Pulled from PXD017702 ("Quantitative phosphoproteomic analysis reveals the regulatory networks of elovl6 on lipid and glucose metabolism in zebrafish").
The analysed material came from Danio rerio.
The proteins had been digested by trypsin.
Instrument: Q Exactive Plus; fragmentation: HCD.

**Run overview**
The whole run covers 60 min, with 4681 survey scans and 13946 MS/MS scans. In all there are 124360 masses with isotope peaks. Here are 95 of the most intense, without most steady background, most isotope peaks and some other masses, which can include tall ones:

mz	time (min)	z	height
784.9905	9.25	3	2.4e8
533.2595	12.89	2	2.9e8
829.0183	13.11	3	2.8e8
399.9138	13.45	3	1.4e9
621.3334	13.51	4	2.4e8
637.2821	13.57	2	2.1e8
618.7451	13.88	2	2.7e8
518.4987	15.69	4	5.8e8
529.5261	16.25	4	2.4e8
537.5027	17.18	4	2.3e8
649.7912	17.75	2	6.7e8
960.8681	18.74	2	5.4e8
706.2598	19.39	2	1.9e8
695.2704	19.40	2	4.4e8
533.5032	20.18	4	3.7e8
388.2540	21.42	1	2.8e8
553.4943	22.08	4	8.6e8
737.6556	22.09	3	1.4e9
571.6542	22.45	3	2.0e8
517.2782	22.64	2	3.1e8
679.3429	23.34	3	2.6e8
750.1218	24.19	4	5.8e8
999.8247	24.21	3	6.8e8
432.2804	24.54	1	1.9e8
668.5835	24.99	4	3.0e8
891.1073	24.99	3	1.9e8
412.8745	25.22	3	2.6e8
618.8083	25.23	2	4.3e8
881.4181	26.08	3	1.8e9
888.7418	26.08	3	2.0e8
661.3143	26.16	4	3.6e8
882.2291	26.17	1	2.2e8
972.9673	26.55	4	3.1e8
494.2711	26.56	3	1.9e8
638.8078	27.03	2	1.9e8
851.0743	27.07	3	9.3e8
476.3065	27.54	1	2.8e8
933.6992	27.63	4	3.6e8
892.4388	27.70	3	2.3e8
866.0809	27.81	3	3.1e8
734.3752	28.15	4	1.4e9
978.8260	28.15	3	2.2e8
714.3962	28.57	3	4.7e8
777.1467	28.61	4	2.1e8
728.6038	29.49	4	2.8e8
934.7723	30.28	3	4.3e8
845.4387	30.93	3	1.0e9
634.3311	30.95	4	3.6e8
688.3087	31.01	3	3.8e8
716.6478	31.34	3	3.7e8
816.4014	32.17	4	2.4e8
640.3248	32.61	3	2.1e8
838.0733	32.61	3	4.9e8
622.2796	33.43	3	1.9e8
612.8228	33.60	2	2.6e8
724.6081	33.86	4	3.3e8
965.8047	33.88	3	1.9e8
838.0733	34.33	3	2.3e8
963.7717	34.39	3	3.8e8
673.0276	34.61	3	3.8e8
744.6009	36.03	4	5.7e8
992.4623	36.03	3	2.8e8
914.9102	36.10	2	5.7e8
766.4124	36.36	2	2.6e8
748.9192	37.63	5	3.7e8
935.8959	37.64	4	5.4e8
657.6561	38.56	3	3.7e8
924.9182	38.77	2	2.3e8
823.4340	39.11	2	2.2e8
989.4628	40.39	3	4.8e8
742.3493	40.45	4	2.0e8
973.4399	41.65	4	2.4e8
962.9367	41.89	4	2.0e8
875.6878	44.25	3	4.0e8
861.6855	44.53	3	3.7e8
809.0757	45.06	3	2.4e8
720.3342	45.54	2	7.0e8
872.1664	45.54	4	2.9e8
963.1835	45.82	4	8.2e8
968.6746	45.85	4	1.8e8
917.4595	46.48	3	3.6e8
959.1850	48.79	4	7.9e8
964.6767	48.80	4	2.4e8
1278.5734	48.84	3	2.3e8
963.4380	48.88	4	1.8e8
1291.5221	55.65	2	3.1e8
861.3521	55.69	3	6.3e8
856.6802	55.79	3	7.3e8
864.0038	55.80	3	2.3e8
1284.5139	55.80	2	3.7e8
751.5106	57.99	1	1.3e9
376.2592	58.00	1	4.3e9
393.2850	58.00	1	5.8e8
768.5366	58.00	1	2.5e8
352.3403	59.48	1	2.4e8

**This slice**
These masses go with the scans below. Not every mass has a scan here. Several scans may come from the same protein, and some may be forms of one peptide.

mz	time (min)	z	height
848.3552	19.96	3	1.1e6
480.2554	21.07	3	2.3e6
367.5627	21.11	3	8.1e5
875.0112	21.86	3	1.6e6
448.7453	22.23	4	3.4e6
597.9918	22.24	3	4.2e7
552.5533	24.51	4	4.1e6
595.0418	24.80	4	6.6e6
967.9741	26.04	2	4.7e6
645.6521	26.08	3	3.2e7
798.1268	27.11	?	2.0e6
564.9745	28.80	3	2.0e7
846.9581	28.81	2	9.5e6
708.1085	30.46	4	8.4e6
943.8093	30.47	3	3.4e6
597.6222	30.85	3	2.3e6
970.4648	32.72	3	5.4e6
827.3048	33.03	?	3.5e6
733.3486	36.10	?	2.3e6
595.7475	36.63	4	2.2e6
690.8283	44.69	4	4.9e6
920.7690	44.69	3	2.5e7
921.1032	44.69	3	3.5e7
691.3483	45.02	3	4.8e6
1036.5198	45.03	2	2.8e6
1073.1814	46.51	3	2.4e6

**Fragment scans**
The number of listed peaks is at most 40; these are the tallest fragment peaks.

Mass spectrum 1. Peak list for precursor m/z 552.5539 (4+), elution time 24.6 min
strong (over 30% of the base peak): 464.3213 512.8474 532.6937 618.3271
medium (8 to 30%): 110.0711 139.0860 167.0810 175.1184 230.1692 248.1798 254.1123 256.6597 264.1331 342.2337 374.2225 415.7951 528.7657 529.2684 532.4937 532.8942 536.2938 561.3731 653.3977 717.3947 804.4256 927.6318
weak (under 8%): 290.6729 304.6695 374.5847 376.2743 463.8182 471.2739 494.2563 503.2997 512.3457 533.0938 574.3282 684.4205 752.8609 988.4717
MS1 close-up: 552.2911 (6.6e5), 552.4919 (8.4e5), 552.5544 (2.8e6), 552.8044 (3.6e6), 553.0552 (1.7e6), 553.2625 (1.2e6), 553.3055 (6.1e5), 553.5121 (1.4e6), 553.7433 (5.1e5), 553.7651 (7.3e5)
Top candidate: [TMT6plex]-TTADVSDS[Phospho]PPPPK[TMT6plex]K[TMT6plex] [99%]
Source protein: Aprataxin (aptx, P61799)
Fragment assignments:
  512.85 y5(2+)
  464.32 y4(2+)
  618.33 b4
  717.39 b5
  415.80 y3(2+)
  230.17 intact tag
  561.37 y6(2+)
  653.40 y8-H3PO4(2+)
  927.63 y4
  804.43 b6
  342.23 y5(3+)
  376.27 y1
  503.30 b3
  988.47 b8-H3PO4
  374.58 y6(3+)

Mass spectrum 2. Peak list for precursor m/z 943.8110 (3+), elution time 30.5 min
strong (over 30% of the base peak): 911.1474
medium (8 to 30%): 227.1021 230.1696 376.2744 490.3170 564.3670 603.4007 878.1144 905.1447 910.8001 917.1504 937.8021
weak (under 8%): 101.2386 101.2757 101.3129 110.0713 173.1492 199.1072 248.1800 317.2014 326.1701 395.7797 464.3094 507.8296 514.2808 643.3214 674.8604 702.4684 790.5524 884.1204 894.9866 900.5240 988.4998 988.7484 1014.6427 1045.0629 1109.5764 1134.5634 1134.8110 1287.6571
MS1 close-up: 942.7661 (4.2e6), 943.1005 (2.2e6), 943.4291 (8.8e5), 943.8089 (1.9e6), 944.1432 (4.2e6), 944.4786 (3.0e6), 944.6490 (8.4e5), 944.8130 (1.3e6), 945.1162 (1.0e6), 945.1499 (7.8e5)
Top candidate: [TMT6plex]-SQS[Phospho]ESSDEVSELDLSHGK[TMT6plex]K[TMT6plex] [95%]
Source protein: C2 domain-containing protein 5 isoform X2 (c2cd5, A0AC58HST3)
Fragment assignments:
  911.15 parent-H3PO4(3+)
  230.17 intact tag
  564.37 y6(2+)
  376.27 y1
  937.80 parent-H2O(3+)
  790.55 y3
  514.28 b3-H3PO4
  464.31 y4(2+)
  507.83 y5(2+)
  110.07 imm H
  1014.64 y5
  1109.58 y16(2+)
  395.78 y3(2+)
  643.32 b4-H3PO4
  317.20 b1
  1045.06 y15(2+)

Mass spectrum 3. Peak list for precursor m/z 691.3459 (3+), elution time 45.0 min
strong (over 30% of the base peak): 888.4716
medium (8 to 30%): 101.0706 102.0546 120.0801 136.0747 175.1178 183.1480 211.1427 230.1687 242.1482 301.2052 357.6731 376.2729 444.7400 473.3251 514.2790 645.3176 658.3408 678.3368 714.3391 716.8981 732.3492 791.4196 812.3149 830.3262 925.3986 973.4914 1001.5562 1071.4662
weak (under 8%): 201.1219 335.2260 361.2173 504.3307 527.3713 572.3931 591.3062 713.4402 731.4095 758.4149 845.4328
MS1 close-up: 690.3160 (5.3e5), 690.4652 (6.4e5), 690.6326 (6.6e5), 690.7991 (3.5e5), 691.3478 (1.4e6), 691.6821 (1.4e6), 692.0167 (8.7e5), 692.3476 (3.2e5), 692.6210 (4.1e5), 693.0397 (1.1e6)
Top candidate: [TMT6plex]-SQS[Phospho]MSLQIPLSTESVR [65%]; else [TMT6plex]-S[Phospho]QSMSLQIPLSTESVR [35%]
Source protein: AMP deaminase (ampd3a, A0A8M3BBF1)
Fragment assignments for the leading candidate:
  888.47 y8
  812.31 b5-H2O
  678.34 y6
  230.17 intact tag
  183.15 internal IP-CO
  1071.47 b7
  973.49 b7-H3PO4
  175.12 y1
  732.35 b5-H3PO4
  645.32 b4-H3PO4
  444.74 y8(2+)
  830.33 b5
  791.42 y7
  101.07 imm Q
  242.15 internal LQ
  102.05 imm E
  925.40 b6-H2O
  514.28 b3-H3PO4
  211.14 internal IP
  1001.56 y9
  361.22 y3
  845.43 b6-H3PO4
  591.31 y5
  201.12 internal SL

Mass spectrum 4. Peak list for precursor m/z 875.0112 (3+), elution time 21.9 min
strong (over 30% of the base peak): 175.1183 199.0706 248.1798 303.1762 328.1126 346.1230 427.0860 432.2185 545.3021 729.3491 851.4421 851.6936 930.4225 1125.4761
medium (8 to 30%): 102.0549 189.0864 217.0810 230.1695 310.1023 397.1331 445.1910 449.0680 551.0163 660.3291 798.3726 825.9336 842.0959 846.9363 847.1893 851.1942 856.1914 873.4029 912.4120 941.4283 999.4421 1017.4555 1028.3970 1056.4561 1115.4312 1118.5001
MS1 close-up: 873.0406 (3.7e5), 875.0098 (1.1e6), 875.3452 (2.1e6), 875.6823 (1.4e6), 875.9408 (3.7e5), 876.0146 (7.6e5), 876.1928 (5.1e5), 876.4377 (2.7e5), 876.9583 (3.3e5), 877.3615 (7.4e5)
Top candidate: [Acetyl]-SSEVQRPDDS[Phospho]PSTSGGSS[Phospho]DIEQR [60%]; else [Acetyl]-SSEVQRPDDS[Phospho]PSTSGGS[Phospho]SDIEQR [35%]
Source protein: E2 ubiquitin-conjugating enzyme (ube2e2, Q6DG68)
Fragment assignments for the leading candidate:
  729.35 b6
  346.12 b3
  427.09 internal GSS[Phospho]D
  328.11 b3-H2O
  199.07 b2-H2O
  303.18 y2
  1125.48 b10-H3PO4
  930.42 y9-H3PO4
  432.22 y3
  175.12 y1
  545.30 y4
  1017.46 y10-H3PO4
  217.08 b2
  102.05 a1
  445.19 b4
  873.40 y8-H3PO4
  1056.46 b9
  1028.40 y9
  660.33 y5
  941.43 b8
  1115.43 y10
  1118.50 y11-H3PO4
  189.09 a2

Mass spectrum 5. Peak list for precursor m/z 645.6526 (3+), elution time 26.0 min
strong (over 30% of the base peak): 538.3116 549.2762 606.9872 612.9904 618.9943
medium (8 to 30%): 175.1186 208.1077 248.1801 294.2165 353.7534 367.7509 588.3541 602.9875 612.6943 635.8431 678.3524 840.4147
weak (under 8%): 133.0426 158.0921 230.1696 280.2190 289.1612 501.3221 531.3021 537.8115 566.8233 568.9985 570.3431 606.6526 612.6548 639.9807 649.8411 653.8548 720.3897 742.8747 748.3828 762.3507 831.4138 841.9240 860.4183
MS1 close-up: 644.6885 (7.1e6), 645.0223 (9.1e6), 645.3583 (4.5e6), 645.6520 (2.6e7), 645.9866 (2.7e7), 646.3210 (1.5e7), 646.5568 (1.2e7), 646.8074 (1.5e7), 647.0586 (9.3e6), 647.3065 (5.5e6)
Top candidate: [TMT6plex]-K[TMT6plex]FPEDGSS[Phospho]PYGGR [85%]; else [TMT6plex]-K[TMT6plex]FPEDGS[Phospho]SPYGGR [15%]
Source protein: Fructose-1,6-bisphosphatase 1 (fbp1b, Q7T337)
Fragment assignments for the leading candidate:
  612.99 parent-H3PO4(3+)
  538.31 b5(2+)
  549.28 y5
  367.75 b2(2+)
  175.12 y1
  294.22 b1(2+)
  762.35 y8-H3PO4
  230.17 intact tag
  566.82 b6(2+)
  639.98 parent-NH3(3+)
  289.16 y3
  158.09 y1-NH3

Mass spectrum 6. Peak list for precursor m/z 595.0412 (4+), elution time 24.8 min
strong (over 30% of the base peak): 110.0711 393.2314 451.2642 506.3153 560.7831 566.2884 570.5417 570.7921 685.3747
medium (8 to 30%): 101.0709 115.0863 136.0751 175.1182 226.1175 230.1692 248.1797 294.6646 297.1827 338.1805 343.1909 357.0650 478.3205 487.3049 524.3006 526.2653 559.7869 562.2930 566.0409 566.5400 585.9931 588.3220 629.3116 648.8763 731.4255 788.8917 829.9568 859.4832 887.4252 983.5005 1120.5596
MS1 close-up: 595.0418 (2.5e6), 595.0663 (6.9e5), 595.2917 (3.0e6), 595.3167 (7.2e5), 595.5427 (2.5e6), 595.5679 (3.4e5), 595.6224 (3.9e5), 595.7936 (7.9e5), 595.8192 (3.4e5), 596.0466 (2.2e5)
Top candidate: [TMT6plex]-YIPQQYHHQST[Phospho]PHLYR [75%]; else [TMT6plex]-YIPQQYHHQS[Phospho]TPHLYR [25%]
Source protein: non-specific serine/threonine protein kinase (taok2a, A0A8M3AQT9)
Fragment assignments for the leading candidate:
  506.32 b2
  110.07 imm H
  570.79 parent-H3PO4(4+) isotope
  570.54 parent-H3PO4(4+)
  451.26 y3
  560.78 y9-H3PO4(2+)
  393.23 b1
  685.37 y5
  588.32 y4
  136.08 imm Y
  230.17 intact tag
  731.43 b4
  175.12 y1
  343.19 y5(2+)
  338.18 y2
  983.50 y8-H3PO4
  629.31 y10-H3PO4(2+)
  859.48 b5
  226.12 internal PQ
  101.07 imm Q
  294.66 y4(2+)
  887.43 y14-H3PO4(2+)
  478.32 a2
  1120.56 y9-H3PO4

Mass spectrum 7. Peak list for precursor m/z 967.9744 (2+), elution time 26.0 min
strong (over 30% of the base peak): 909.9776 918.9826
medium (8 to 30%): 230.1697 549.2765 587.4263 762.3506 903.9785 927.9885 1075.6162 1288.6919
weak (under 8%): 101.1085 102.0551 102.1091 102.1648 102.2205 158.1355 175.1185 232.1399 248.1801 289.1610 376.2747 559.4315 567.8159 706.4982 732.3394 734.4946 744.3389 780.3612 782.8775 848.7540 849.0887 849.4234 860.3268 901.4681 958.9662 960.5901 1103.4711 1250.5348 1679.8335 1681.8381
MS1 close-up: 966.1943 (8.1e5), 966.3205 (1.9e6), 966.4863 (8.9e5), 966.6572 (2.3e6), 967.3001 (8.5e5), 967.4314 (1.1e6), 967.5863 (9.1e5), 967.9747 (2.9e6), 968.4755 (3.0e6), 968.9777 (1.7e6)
The same neutral mass as scan 5, at another charge and at about the same time. Recurring here: that scan's y1, y3 and y5.
Top candidate: [TMT6plex]-K[TMT6plex]FPEDGSS[Phospho]PYGGR [90%]; else [TMT6plex]-K[TMT6plex]FPEDGS[Phospho]SPYGGR [5%]
Source protein: Fructose-1,6-bisphosphatase 1 (fbp1b, Q7T337)
Fragment assignments for the leading candidate:
  918.98 parent-H3PO4(2+)
  549.28 y5
  1075.62 b5
  230.17 intact tag
  1288.69 b8-H3PO4
  587.43 b1
  762.35 y8-H3PO4
  734.49 b2
  289.16 y3
  860.33 y8
  175.12 y1
  958.97 parent-H2O(2+)
  232.14 y2
  1103.47 y11-H3PO4
  960.59 b4
  706.50 a2
  102.06 imm E
  559.43 a1
  1250.53 y12-H3PO4

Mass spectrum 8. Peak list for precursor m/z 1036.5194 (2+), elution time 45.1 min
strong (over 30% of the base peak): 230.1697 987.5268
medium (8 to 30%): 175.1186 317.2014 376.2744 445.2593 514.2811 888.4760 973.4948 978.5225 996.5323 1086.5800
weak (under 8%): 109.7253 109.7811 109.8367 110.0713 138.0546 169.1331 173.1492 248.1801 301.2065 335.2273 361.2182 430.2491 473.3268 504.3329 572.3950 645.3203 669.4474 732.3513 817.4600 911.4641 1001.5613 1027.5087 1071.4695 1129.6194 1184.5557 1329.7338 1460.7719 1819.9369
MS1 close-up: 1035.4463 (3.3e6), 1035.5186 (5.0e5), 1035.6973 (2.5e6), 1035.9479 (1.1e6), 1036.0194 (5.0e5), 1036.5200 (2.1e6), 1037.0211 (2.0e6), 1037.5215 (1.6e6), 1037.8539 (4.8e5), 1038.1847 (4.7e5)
Top candidate: [TMT6plex]-SQS[Phospho]MSLQIPLSTESVR [99%]
Source protein: AMP deaminase (ampd3a, A0A8M3BBF1)
Fragment assignments:
  987.53 parent-H3PO4(2+)
  230.17 intact tag
  888.48 y8
  514.28 b3-H3PO4
  175.12 y1
  1086.58 b8-H3PO4
  973.49 b7-H3PO4
  317.20 b1
  445.26 b2
  361.22 y3
  645.32 b4-H3PO4
  1001.56 y9
  1329.73 y12
  1184.56 b8
  1460.77 y13
  1129.62 y10
  1071.47 b7
  1027.51 parent-H2O(2+)
  732.35 b5-H3PO4

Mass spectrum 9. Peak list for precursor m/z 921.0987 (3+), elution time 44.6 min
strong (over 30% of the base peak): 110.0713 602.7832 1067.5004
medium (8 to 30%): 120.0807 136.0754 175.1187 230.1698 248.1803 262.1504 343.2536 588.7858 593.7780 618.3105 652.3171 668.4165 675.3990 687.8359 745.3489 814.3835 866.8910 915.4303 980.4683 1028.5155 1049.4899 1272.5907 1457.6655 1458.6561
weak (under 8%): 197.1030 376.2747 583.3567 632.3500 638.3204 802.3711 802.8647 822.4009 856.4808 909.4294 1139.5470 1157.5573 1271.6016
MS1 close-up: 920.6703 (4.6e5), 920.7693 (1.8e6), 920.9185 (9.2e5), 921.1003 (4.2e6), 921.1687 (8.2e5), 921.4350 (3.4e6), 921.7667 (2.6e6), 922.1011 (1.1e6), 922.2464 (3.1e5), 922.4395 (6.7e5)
Top candidate: [TMT6plex]-LC[Carbamidomethyl]DFGSASHVADNEITPY[Phospho]LVSR isolated at M+1 [95%]
Source protein: Serine/threonine-protein kinase PRP4 homolog (prpf4bb, A0AB32TIC0)
Fragment assignments:
  110.07 imm H
  1067.50 b8
  602.78 b9(2+)
  814.38 y6
  915.43 y7
  593.78 b9-H2O(2+)
  652.32 b10(2+)
  745.35 b12(2+)
  618.31 b3
  230.17 intact tag
  1049.49 b8-H2O
  120.08 imm F
  980.47 b7
  1028.52 y8
  175.12 y1
  687.84 b11(2+)
  866.89 b14(2+)
  262.15 y2
  343.25 b1
  1457.67 y12
  136.08 imm Y
  909.43 b6
  1139.55 y9-H2O
  1157.56 y9
  1271.60 y10
  822.40 b5
  802.37 b13(2+)

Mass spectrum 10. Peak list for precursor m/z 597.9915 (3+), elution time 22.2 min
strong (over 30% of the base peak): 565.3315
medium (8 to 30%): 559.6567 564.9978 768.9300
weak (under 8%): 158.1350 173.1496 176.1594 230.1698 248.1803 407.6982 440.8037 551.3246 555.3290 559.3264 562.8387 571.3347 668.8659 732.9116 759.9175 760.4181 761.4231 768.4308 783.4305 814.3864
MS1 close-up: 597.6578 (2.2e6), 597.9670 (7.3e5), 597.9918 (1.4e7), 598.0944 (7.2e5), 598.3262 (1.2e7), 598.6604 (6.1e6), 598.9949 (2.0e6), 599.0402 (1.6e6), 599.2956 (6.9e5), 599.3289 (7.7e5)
Top candidate: [TMT6plex]-S[Phospho]RDEDK[TMT6plex]FK[TMT6plex] [90%]
Source protein: Serine/threonine-protein kinase PRP4 homolog (prpf4bb, A0AB32TIC0)
Fragment assignments:
  565.33 parent-H3PO4(3+)
  440.80 y3(2+)
  230.17 intact tag
  814.39 b5-H3PO4
  562.84 y5(2+)
  407.70 b5-H3PO4(2+)

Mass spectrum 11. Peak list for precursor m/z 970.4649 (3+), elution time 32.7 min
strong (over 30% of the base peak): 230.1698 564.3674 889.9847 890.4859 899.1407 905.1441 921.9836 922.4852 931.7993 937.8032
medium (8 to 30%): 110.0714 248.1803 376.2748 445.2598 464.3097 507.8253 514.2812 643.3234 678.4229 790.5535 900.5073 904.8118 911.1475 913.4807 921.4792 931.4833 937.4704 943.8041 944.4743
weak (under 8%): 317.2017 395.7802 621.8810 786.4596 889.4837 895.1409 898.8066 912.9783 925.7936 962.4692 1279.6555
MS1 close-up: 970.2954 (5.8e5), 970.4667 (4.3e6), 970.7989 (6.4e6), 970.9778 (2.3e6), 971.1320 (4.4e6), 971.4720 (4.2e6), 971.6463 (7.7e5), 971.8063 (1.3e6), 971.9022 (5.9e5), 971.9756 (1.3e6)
Top candidate: [TMT6plex]-SQS[Phospho]ESS[Phospho]DEVSELDLSHGK[TMT6plex]K[TMT6plex] [45%]; else [TMT6plex]-SQS[Phospho]ES[Phospho]SDEVSELDLSHGK[TMT6plex]K[TMT6plex] [45%]; else [TMT6plex]-SQSES[Phospho]S[Phospho]DEVSELDLSHGK[TMT6plex]K[TMT6plex] [5%]
Source protein: C2 domain-containing protein 5 isoform X2 (c2cd5, A0AC58HST3)
Fragment assignments for the leading candidate:
  937.80 parent-H3PO4(3+)
  564.37 y6(2+)
  230.17 intact tag
  376.27 y1
  514.28 b3-H3PO4
  790.55 y3
  464.31 y4(2+)
  445.26 b2
  900.51 y12(2+)
  678.42 y8(2+)
  507.83 y5(2+)
  643.32 b4-H3PO4
  110.07 imm H
  786.46 y10(2+)
  317.20 b1
  621.88 y7(2+)
  395.78 y3(2+)

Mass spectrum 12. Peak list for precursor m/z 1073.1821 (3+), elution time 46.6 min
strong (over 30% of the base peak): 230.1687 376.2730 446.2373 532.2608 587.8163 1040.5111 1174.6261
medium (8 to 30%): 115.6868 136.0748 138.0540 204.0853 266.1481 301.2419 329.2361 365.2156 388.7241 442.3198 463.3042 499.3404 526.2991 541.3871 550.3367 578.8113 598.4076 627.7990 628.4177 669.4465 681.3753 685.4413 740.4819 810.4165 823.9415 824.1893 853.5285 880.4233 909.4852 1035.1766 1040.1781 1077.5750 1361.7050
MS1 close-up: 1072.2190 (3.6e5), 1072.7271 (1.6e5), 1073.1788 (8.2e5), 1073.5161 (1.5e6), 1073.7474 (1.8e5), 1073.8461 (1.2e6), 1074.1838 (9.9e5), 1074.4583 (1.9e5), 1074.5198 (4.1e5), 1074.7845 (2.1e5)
Top candidate: [TMT6plex]-VGLVAAYS[Phospho]GDSEPEELIDGDDREDK[TMT6plex] [50%]; else [TMT6plex]-VGLVAAYSGDS[Phospho]EPEELIDGDDREDK[TMT6plex] [20%]; else [TMT6plex]-VGLVAAY[Phospho]SGDSEPEELIDGDDREDK[TMT6plex] [15%]
Source protein: RNA-binding protein 5 (rbm5, A0A8M1NE58)
Fragment assignments for the leading candidate:
  1040.51 parent-H3PO4(3+)
  532.26 y7(2+)
  230.17 intact tag
  376.27 y1
  446.24 y5(2+)
  388.72 y4(2+)
  880.42 y13(2+)
  136.07 imm Y
  329.24 b1
  598.41 b4
  499.34 b3
  740.48 b6
  669.45 b5
  301.24 a1
Apparently also in the isolation window: [TMT6plex]-VLVSGPATDYEVNGT[Phospho]DDPPAVEMSSK[TMT6plex] [z=3] - b2 442.32, y2 463.30, b3 541.39, y3 550.34, b4 628.42, y4 681.38, b5 685.44, y5 810.42, b7 853.53, y6 909.49, y8 1077.58, y9 1174.63, b11 1361.71

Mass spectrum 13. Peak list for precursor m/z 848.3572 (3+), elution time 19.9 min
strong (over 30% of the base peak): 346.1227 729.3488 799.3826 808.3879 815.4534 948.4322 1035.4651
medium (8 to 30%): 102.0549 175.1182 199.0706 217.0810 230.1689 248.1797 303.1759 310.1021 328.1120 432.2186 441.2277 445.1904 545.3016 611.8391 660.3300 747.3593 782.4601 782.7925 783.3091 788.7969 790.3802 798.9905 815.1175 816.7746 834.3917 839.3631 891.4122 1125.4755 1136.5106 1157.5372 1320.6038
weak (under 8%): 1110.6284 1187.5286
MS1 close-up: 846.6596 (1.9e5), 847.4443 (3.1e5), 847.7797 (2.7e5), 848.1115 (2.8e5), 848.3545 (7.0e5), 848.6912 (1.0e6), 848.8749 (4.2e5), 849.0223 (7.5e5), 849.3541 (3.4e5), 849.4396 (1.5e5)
Top candidate: [Acetyl]-SSEVQRPDDS[Phospho]PSTSGGSSDIEQR [99%]
Source protein: E2 ubiquitin-conjugating enzyme (ube2e2, Q6DG68)
Fragment assignments:
  729.35 b6
  948.43 y9
  1035.47 y10
  808.39 b7-H2O
  346.12 b3
  1125.48 b10-H3PO4
  303.18 y2
  175.12 y1
  328.11 b3-H2O
  891.41 y8
  545.30 y4
  199.07 b2-H2O
  217.08 b2
  102.05 a1
  834.39 y7
  747.36 y6
  445.19 b4
  432.22 y3
  1136.51 y11
  660.33 y5
  1320.60 y13

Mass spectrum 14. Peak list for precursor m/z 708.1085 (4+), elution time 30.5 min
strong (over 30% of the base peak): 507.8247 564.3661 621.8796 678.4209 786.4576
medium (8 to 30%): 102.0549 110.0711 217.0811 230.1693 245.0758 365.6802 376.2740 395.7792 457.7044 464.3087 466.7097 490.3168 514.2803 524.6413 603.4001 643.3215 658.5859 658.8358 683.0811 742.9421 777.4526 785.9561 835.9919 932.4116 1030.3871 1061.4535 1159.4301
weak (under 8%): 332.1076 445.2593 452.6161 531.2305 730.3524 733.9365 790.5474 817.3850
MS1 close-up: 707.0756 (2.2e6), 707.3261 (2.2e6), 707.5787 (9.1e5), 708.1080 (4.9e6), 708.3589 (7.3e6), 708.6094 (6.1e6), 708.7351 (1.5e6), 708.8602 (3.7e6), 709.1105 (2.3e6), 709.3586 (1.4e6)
The same neutral mass as scan 2, in a different charge state and at about the same time. The peaks in common include scan 2's y1, y3, y3(2+), y4(2+), y5(2+) and y6(2+).
Top candidate: [TMT6plex]-SQS[Phospho]ESSDEVSELDLSHGK[TMT6plex]K[TMT6plex] [80%]; else [TMT6plex]-SQSES[Phospho]SDEVSELDLSHGK[TMT6plex]K[TMT6plex] [10%]
Source protein: C2 domain-containing protein 5 isoform X2 (c2cd5, A0AC58HST3)
Fragment assignments for the leading candidate:
  786.46 y10(2+)
  621.88 y7(2+)
  678.42 y8(2+)
  564.37 y6(2+)
  507.82 y5(2+)
  464.31 y4(2+)
  742.94 y9(2+)
  1159.43 b8
  102.05 imm E
  835.99 y11(2+)
  395.78 y3(2+)
  1061.45 b8-H3PO4
  230.17 intact tag
  643.32 b4-H3PO4
  376.27 y1
  1030.39 b7
  932.41 b7-H3PO4
  217.08 internal ES
  245.08 internal DE
  110.07 imm H
  524.64 y10(3+)
  777.45 y10-H2O(2+)
  514.28 b3-H3PO4
  790.55 y3
  452.62 y8(3+)
  730.35 b5-H3PO4
  445.26 b2
  332.11 internal SDE
  817.39 b6-H3PO4
  733.94 y9-H2O(2+)

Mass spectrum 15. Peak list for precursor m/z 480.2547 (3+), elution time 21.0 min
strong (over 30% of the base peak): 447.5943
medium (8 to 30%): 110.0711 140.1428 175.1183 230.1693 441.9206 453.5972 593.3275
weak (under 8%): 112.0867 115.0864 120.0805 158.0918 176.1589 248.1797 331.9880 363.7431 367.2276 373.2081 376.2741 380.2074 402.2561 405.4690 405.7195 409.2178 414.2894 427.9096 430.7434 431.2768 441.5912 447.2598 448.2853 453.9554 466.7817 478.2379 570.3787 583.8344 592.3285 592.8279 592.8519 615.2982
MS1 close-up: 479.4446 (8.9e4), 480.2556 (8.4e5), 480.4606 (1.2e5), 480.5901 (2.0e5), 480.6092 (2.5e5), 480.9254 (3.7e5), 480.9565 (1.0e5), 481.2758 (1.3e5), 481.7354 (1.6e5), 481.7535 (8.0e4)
Top candidate: [TMT6plex]-LAVGRHS[Phospho]FSR [98%]
Source protein: non-specific serine/threonine protein kinase (ern1, A0AB13A8S4)
Fragment assignments:
  447.59 parent-H3PO4(3+)
  230.17 intact tag
  110.07 imm H
  175.12 y1
  363.74 b5(2+)
  112.09 imm R-NH3
  478.24 y4-H3PO4
  615.30 y5-H3PO4
  583.83 b9-H3PO4(2+)
  466.78 b7-H3PO4(2+)
  120.08 imm F
  158.09 y1-NH3
  570.38 b4
  414.29 b2
  409.22 y3

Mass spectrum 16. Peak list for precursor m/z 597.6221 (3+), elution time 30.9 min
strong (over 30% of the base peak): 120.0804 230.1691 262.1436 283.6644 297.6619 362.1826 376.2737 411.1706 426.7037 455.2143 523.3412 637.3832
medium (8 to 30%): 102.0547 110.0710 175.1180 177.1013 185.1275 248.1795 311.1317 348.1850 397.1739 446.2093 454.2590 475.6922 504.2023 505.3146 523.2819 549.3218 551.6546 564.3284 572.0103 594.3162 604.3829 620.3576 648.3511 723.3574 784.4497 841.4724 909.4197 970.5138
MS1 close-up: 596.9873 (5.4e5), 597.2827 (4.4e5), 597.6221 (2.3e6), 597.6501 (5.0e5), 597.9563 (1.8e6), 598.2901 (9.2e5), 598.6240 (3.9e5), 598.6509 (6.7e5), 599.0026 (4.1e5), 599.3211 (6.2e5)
Top candidate: [TMT6plex]-SHS[Phospho]AEEGFNFK[TMT6plex] [50%]; else [TMT6plex]-S[Phospho]HSAEEGFNFK[TMT6plex] [50%]
Source protein: E3 ubiquitin-protein ligase Hakai (cbll1, A0A8M1P6L1)
Fragment assignments for the leading candidate:
  376.27 y1
  120.08 imm F
  523.34 y2
  230.17 intact tag
  455.21 b7-H3PO4(2+)
  637.38 y3
  297.66 b4-H3PO4(2+)
  362.18 b5-H3PO4(2+)
  262.14 b3-H3PO4(2+)
  411.17 b5(2+)
  426.70 b6-H3PO4(2+)
  504.20 b7(2+)
  523.28 b3-H3PO4
  841.47 y5
  620.36 y3-NH3
  311.13 b3(2+)
  110.07 imm H
  723.36 b5-H3PO4
  454.26 b2
  594.32 b4-H3PO4
  909.42 b7-H3PO4
  475.69 b6(2+)
  102.05 imm E
  970.51 y6
  784.45 y4

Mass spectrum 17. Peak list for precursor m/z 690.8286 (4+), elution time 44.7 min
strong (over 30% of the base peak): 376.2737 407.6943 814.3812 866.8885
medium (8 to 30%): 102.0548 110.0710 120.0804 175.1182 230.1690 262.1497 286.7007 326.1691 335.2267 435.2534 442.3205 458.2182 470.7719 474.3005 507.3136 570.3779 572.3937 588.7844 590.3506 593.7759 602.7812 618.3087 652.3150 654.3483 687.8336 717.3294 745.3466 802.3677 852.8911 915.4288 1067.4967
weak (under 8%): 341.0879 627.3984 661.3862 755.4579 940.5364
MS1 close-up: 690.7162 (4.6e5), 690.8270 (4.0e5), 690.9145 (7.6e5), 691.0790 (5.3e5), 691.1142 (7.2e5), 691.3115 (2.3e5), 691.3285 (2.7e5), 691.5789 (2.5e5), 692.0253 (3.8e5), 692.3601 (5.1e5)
Top candidate: [TMT6plex]-LC[Carbamidomethyl]DFGSASHVADNEITPY[Phospho]LVSR [99%]
Source protein: Serine/threonine-protein kinase PRP4 homolog (prpf4bb, A0AB32TIC0)
Fragment assignments:
  407.69 y6(2+)
  814.38 y6
  866.89 b14(2+)
  110.07 imm H
  915.43 y7
  458.22 y7(2+)
  802.37 b13(2+)
  602.78 b9(2+)
  745.35 b12(2+)
  102.05 imm E
  652.32 b10(2+)
  1067.50 b8
  618.31 b3
  593.78 b9-H2O(2+)
  120.08 imm F
  717.33 y5
  230.17 intact tag
  687.83 b11(2+)
  262.15 y2
  175.12 y1
  474.30 y4
  341.09 internal PY[Phospho]

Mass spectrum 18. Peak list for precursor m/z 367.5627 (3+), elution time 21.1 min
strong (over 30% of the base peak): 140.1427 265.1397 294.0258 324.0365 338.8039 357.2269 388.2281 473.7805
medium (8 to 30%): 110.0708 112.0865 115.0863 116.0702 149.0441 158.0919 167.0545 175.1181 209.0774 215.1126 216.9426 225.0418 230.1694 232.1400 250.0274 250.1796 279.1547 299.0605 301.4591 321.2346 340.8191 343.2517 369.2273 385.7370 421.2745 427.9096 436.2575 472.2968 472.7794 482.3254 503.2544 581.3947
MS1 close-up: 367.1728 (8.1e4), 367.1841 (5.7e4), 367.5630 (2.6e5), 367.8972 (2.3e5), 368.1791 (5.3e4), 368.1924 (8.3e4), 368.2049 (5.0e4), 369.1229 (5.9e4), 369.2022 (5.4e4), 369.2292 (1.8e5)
Top candidate: [TMT6plex]-LRVDGVGR [99%]
Source protein: Serine/threonine-protein kinase PRP4 homolog (prpf4bb, A0AB32TIC0)
Fragment assignments:
  388.23 y4
  357.23 b4(2+)
  482.33 b2-NH3
  230.17 intact tag
  175.12 y1
  250.18 b2(2+)
  112.09 imm R-NH3
  503.25 y5
  385.74 b5(2+)
  232.14 y2
  158.09 y1-NH3
  215.11 y2-NH3
  343.25 b1
  581.39 b3-NH3

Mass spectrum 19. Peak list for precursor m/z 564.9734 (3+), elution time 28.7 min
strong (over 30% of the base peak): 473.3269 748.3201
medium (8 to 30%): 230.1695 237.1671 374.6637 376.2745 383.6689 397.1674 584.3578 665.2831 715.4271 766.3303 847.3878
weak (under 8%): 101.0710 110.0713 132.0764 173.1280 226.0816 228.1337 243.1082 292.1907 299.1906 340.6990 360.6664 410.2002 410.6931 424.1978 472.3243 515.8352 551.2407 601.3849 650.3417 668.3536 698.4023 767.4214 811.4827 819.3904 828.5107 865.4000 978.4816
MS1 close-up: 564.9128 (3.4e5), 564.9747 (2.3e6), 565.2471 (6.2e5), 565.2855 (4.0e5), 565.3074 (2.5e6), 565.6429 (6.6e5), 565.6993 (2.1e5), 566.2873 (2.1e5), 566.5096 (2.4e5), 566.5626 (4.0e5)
Top candidate: [TMT6plex]-S[Phospho]PGNTVLNQPK[TMT6plex] [99%]
Source protein: SAFB-like transcription modulator (sltm, F1Q6F9)
Fragment assignments:
  473.33 y2
  748.32 b5-H2O
  376.27 y1
  847.39 b6-H2O
  397.17 b1
  230.17 intact tag
  237.17 y2(2+)
  665.28 b4
  715.43 y4
  766.33 b5
  584.36 y3-NH3
  828.51 y5
  228.13 internal LN
  551.24 b3
  243.11 internal NQ
  698.40 y4-NH3
  811.48 y5-NH3
  978.48 b7
  601.38 y3
  101.07 imm Q
  865.40 b6
  668.35 b5-H3PO4
  767.42 b6-H3PO4

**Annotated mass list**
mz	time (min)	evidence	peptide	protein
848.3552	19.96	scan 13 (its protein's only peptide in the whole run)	[Acetyl]-SSEVQRPDDS[Phospho]PSTSGGSSDIEQR	ube2e2 (rests on one peptide)
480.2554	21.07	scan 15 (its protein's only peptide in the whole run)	[TMT6plex]-LAVGRHS[Phospho]FSR	ern1 (rests on one peptide)
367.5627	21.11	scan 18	[TMT6plex]-LRVDGVGR	prpf4bb
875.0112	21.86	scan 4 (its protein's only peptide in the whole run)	[Acetyl]-SSEVQRPDDS[Phospho]PSTSGGSS[Phospho]DIEQR (site uncertain)	ube2e2 (rests on one peptide)
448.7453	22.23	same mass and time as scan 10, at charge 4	[TMT6plex]-S[Phospho]RDEDK[TMT6plex]FK[TMT6plex]	prpf4bb
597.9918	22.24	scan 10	[TMT6plex]-S[Phospho]RDEDK[TMT6plex]FK[TMT6plex]	prpf4bb
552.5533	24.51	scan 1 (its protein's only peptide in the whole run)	[TMT6plex]-TTADVSDS[Phospho]PPPPK[TMT6plex]K[TMT6plex]	aptx (rests on one peptide)
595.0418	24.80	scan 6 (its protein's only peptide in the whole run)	[TMT6plex]-YIPQQYHHQST[Phospho]PHLYR (site uncertain)	taok2a (rests on one peptide)
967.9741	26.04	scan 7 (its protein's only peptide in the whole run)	[TMT6plex]-K[TMT6plex]FPEDGSS[Phospho]PYGGR (site uncertain)	fbp1b (rests on one peptide)
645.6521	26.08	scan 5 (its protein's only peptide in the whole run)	[TMT6plex]-K[TMT6plex]FPEDGSS[Phospho]PYGGR (site uncertain)	fbp1b (rests on one peptide)
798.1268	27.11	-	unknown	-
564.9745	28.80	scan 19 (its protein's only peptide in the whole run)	[TMT6plex]-S[Phospho]PGNTVLNQPK[TMT6plex]	sltm (rests on one peptide)
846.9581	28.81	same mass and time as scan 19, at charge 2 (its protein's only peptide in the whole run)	[TMT6plex]-S[Phospho]PGNTVLNQPK[TMT6plex]	sltm (rests on one peptide)
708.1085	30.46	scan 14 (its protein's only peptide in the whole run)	[TMT6plex]-SQS[Phospho]ESSDEVSELDLSHGK[TMT6plex]K[TMT6plex] (site uncertain)	c2cd5 (rests on one peptide)
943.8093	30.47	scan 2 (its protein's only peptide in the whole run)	[TMT6plex]-SQS[Phospho]ESSDEVSELDLSHGK[TMT6plex]K[TMT6plex]	c2cd5 (rests on one peptide)
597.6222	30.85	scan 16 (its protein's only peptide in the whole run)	[TMT6plex]-SHS[Phospho]AEEGFNFK[TMT6plex] (site uncertain)	cbll1 (rests on one peptide)
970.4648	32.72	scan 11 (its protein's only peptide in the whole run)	[TMT6plex]-SQS[Phospho]ESS[Phospho]DEVSELDLSHGK[TMT6plex]K[TMT6plex] (site uncertain)	c2cd5 (rests on one peptide)
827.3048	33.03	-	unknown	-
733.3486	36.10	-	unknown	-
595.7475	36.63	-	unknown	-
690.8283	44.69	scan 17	[TMT6plex]-LC[Carbamidomethyl]DFGSASHVADNEITPY[Phospho]LVSR	prpf4bb
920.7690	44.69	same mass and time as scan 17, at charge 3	[TMT6plex]-LC[Carbamidomethyl]DFGSASHVADNEITPY[Phospho]LVSR	prpf4bb
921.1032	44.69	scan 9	[TMT6plex]-LC[Carbamidomethyl]DFGSASHVADNEITPY[Phospho]LVSR isolated at M+1	prpf4bb
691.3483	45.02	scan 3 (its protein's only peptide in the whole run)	[TMT6plex]-SQS[Phospho]MSLQIPLSTESVR (site uncertain)	ampd3a (rests on one peptide)
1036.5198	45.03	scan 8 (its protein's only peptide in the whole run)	[TMT6plex]-SQS[Phospho]MSLQIPLSTESVR	ampd3a (rests on one peptide)
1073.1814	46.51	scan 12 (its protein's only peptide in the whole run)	[TMT6plex]-VGLVAAYS[Phospho]GDSEPEELIDGDDREDK[TMT6plex] (site uncertain)	rbm5 (rests on one peptide)

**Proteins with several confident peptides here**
- Scans 9, 10, 17 and 18: 3 peptides of Serine/threonine-protein kinase PRP4 homolog (prpf4bb, A0AB32TIC0). These scans cover residues 425-432, 501-508 and 835-856 of its 1010 residues.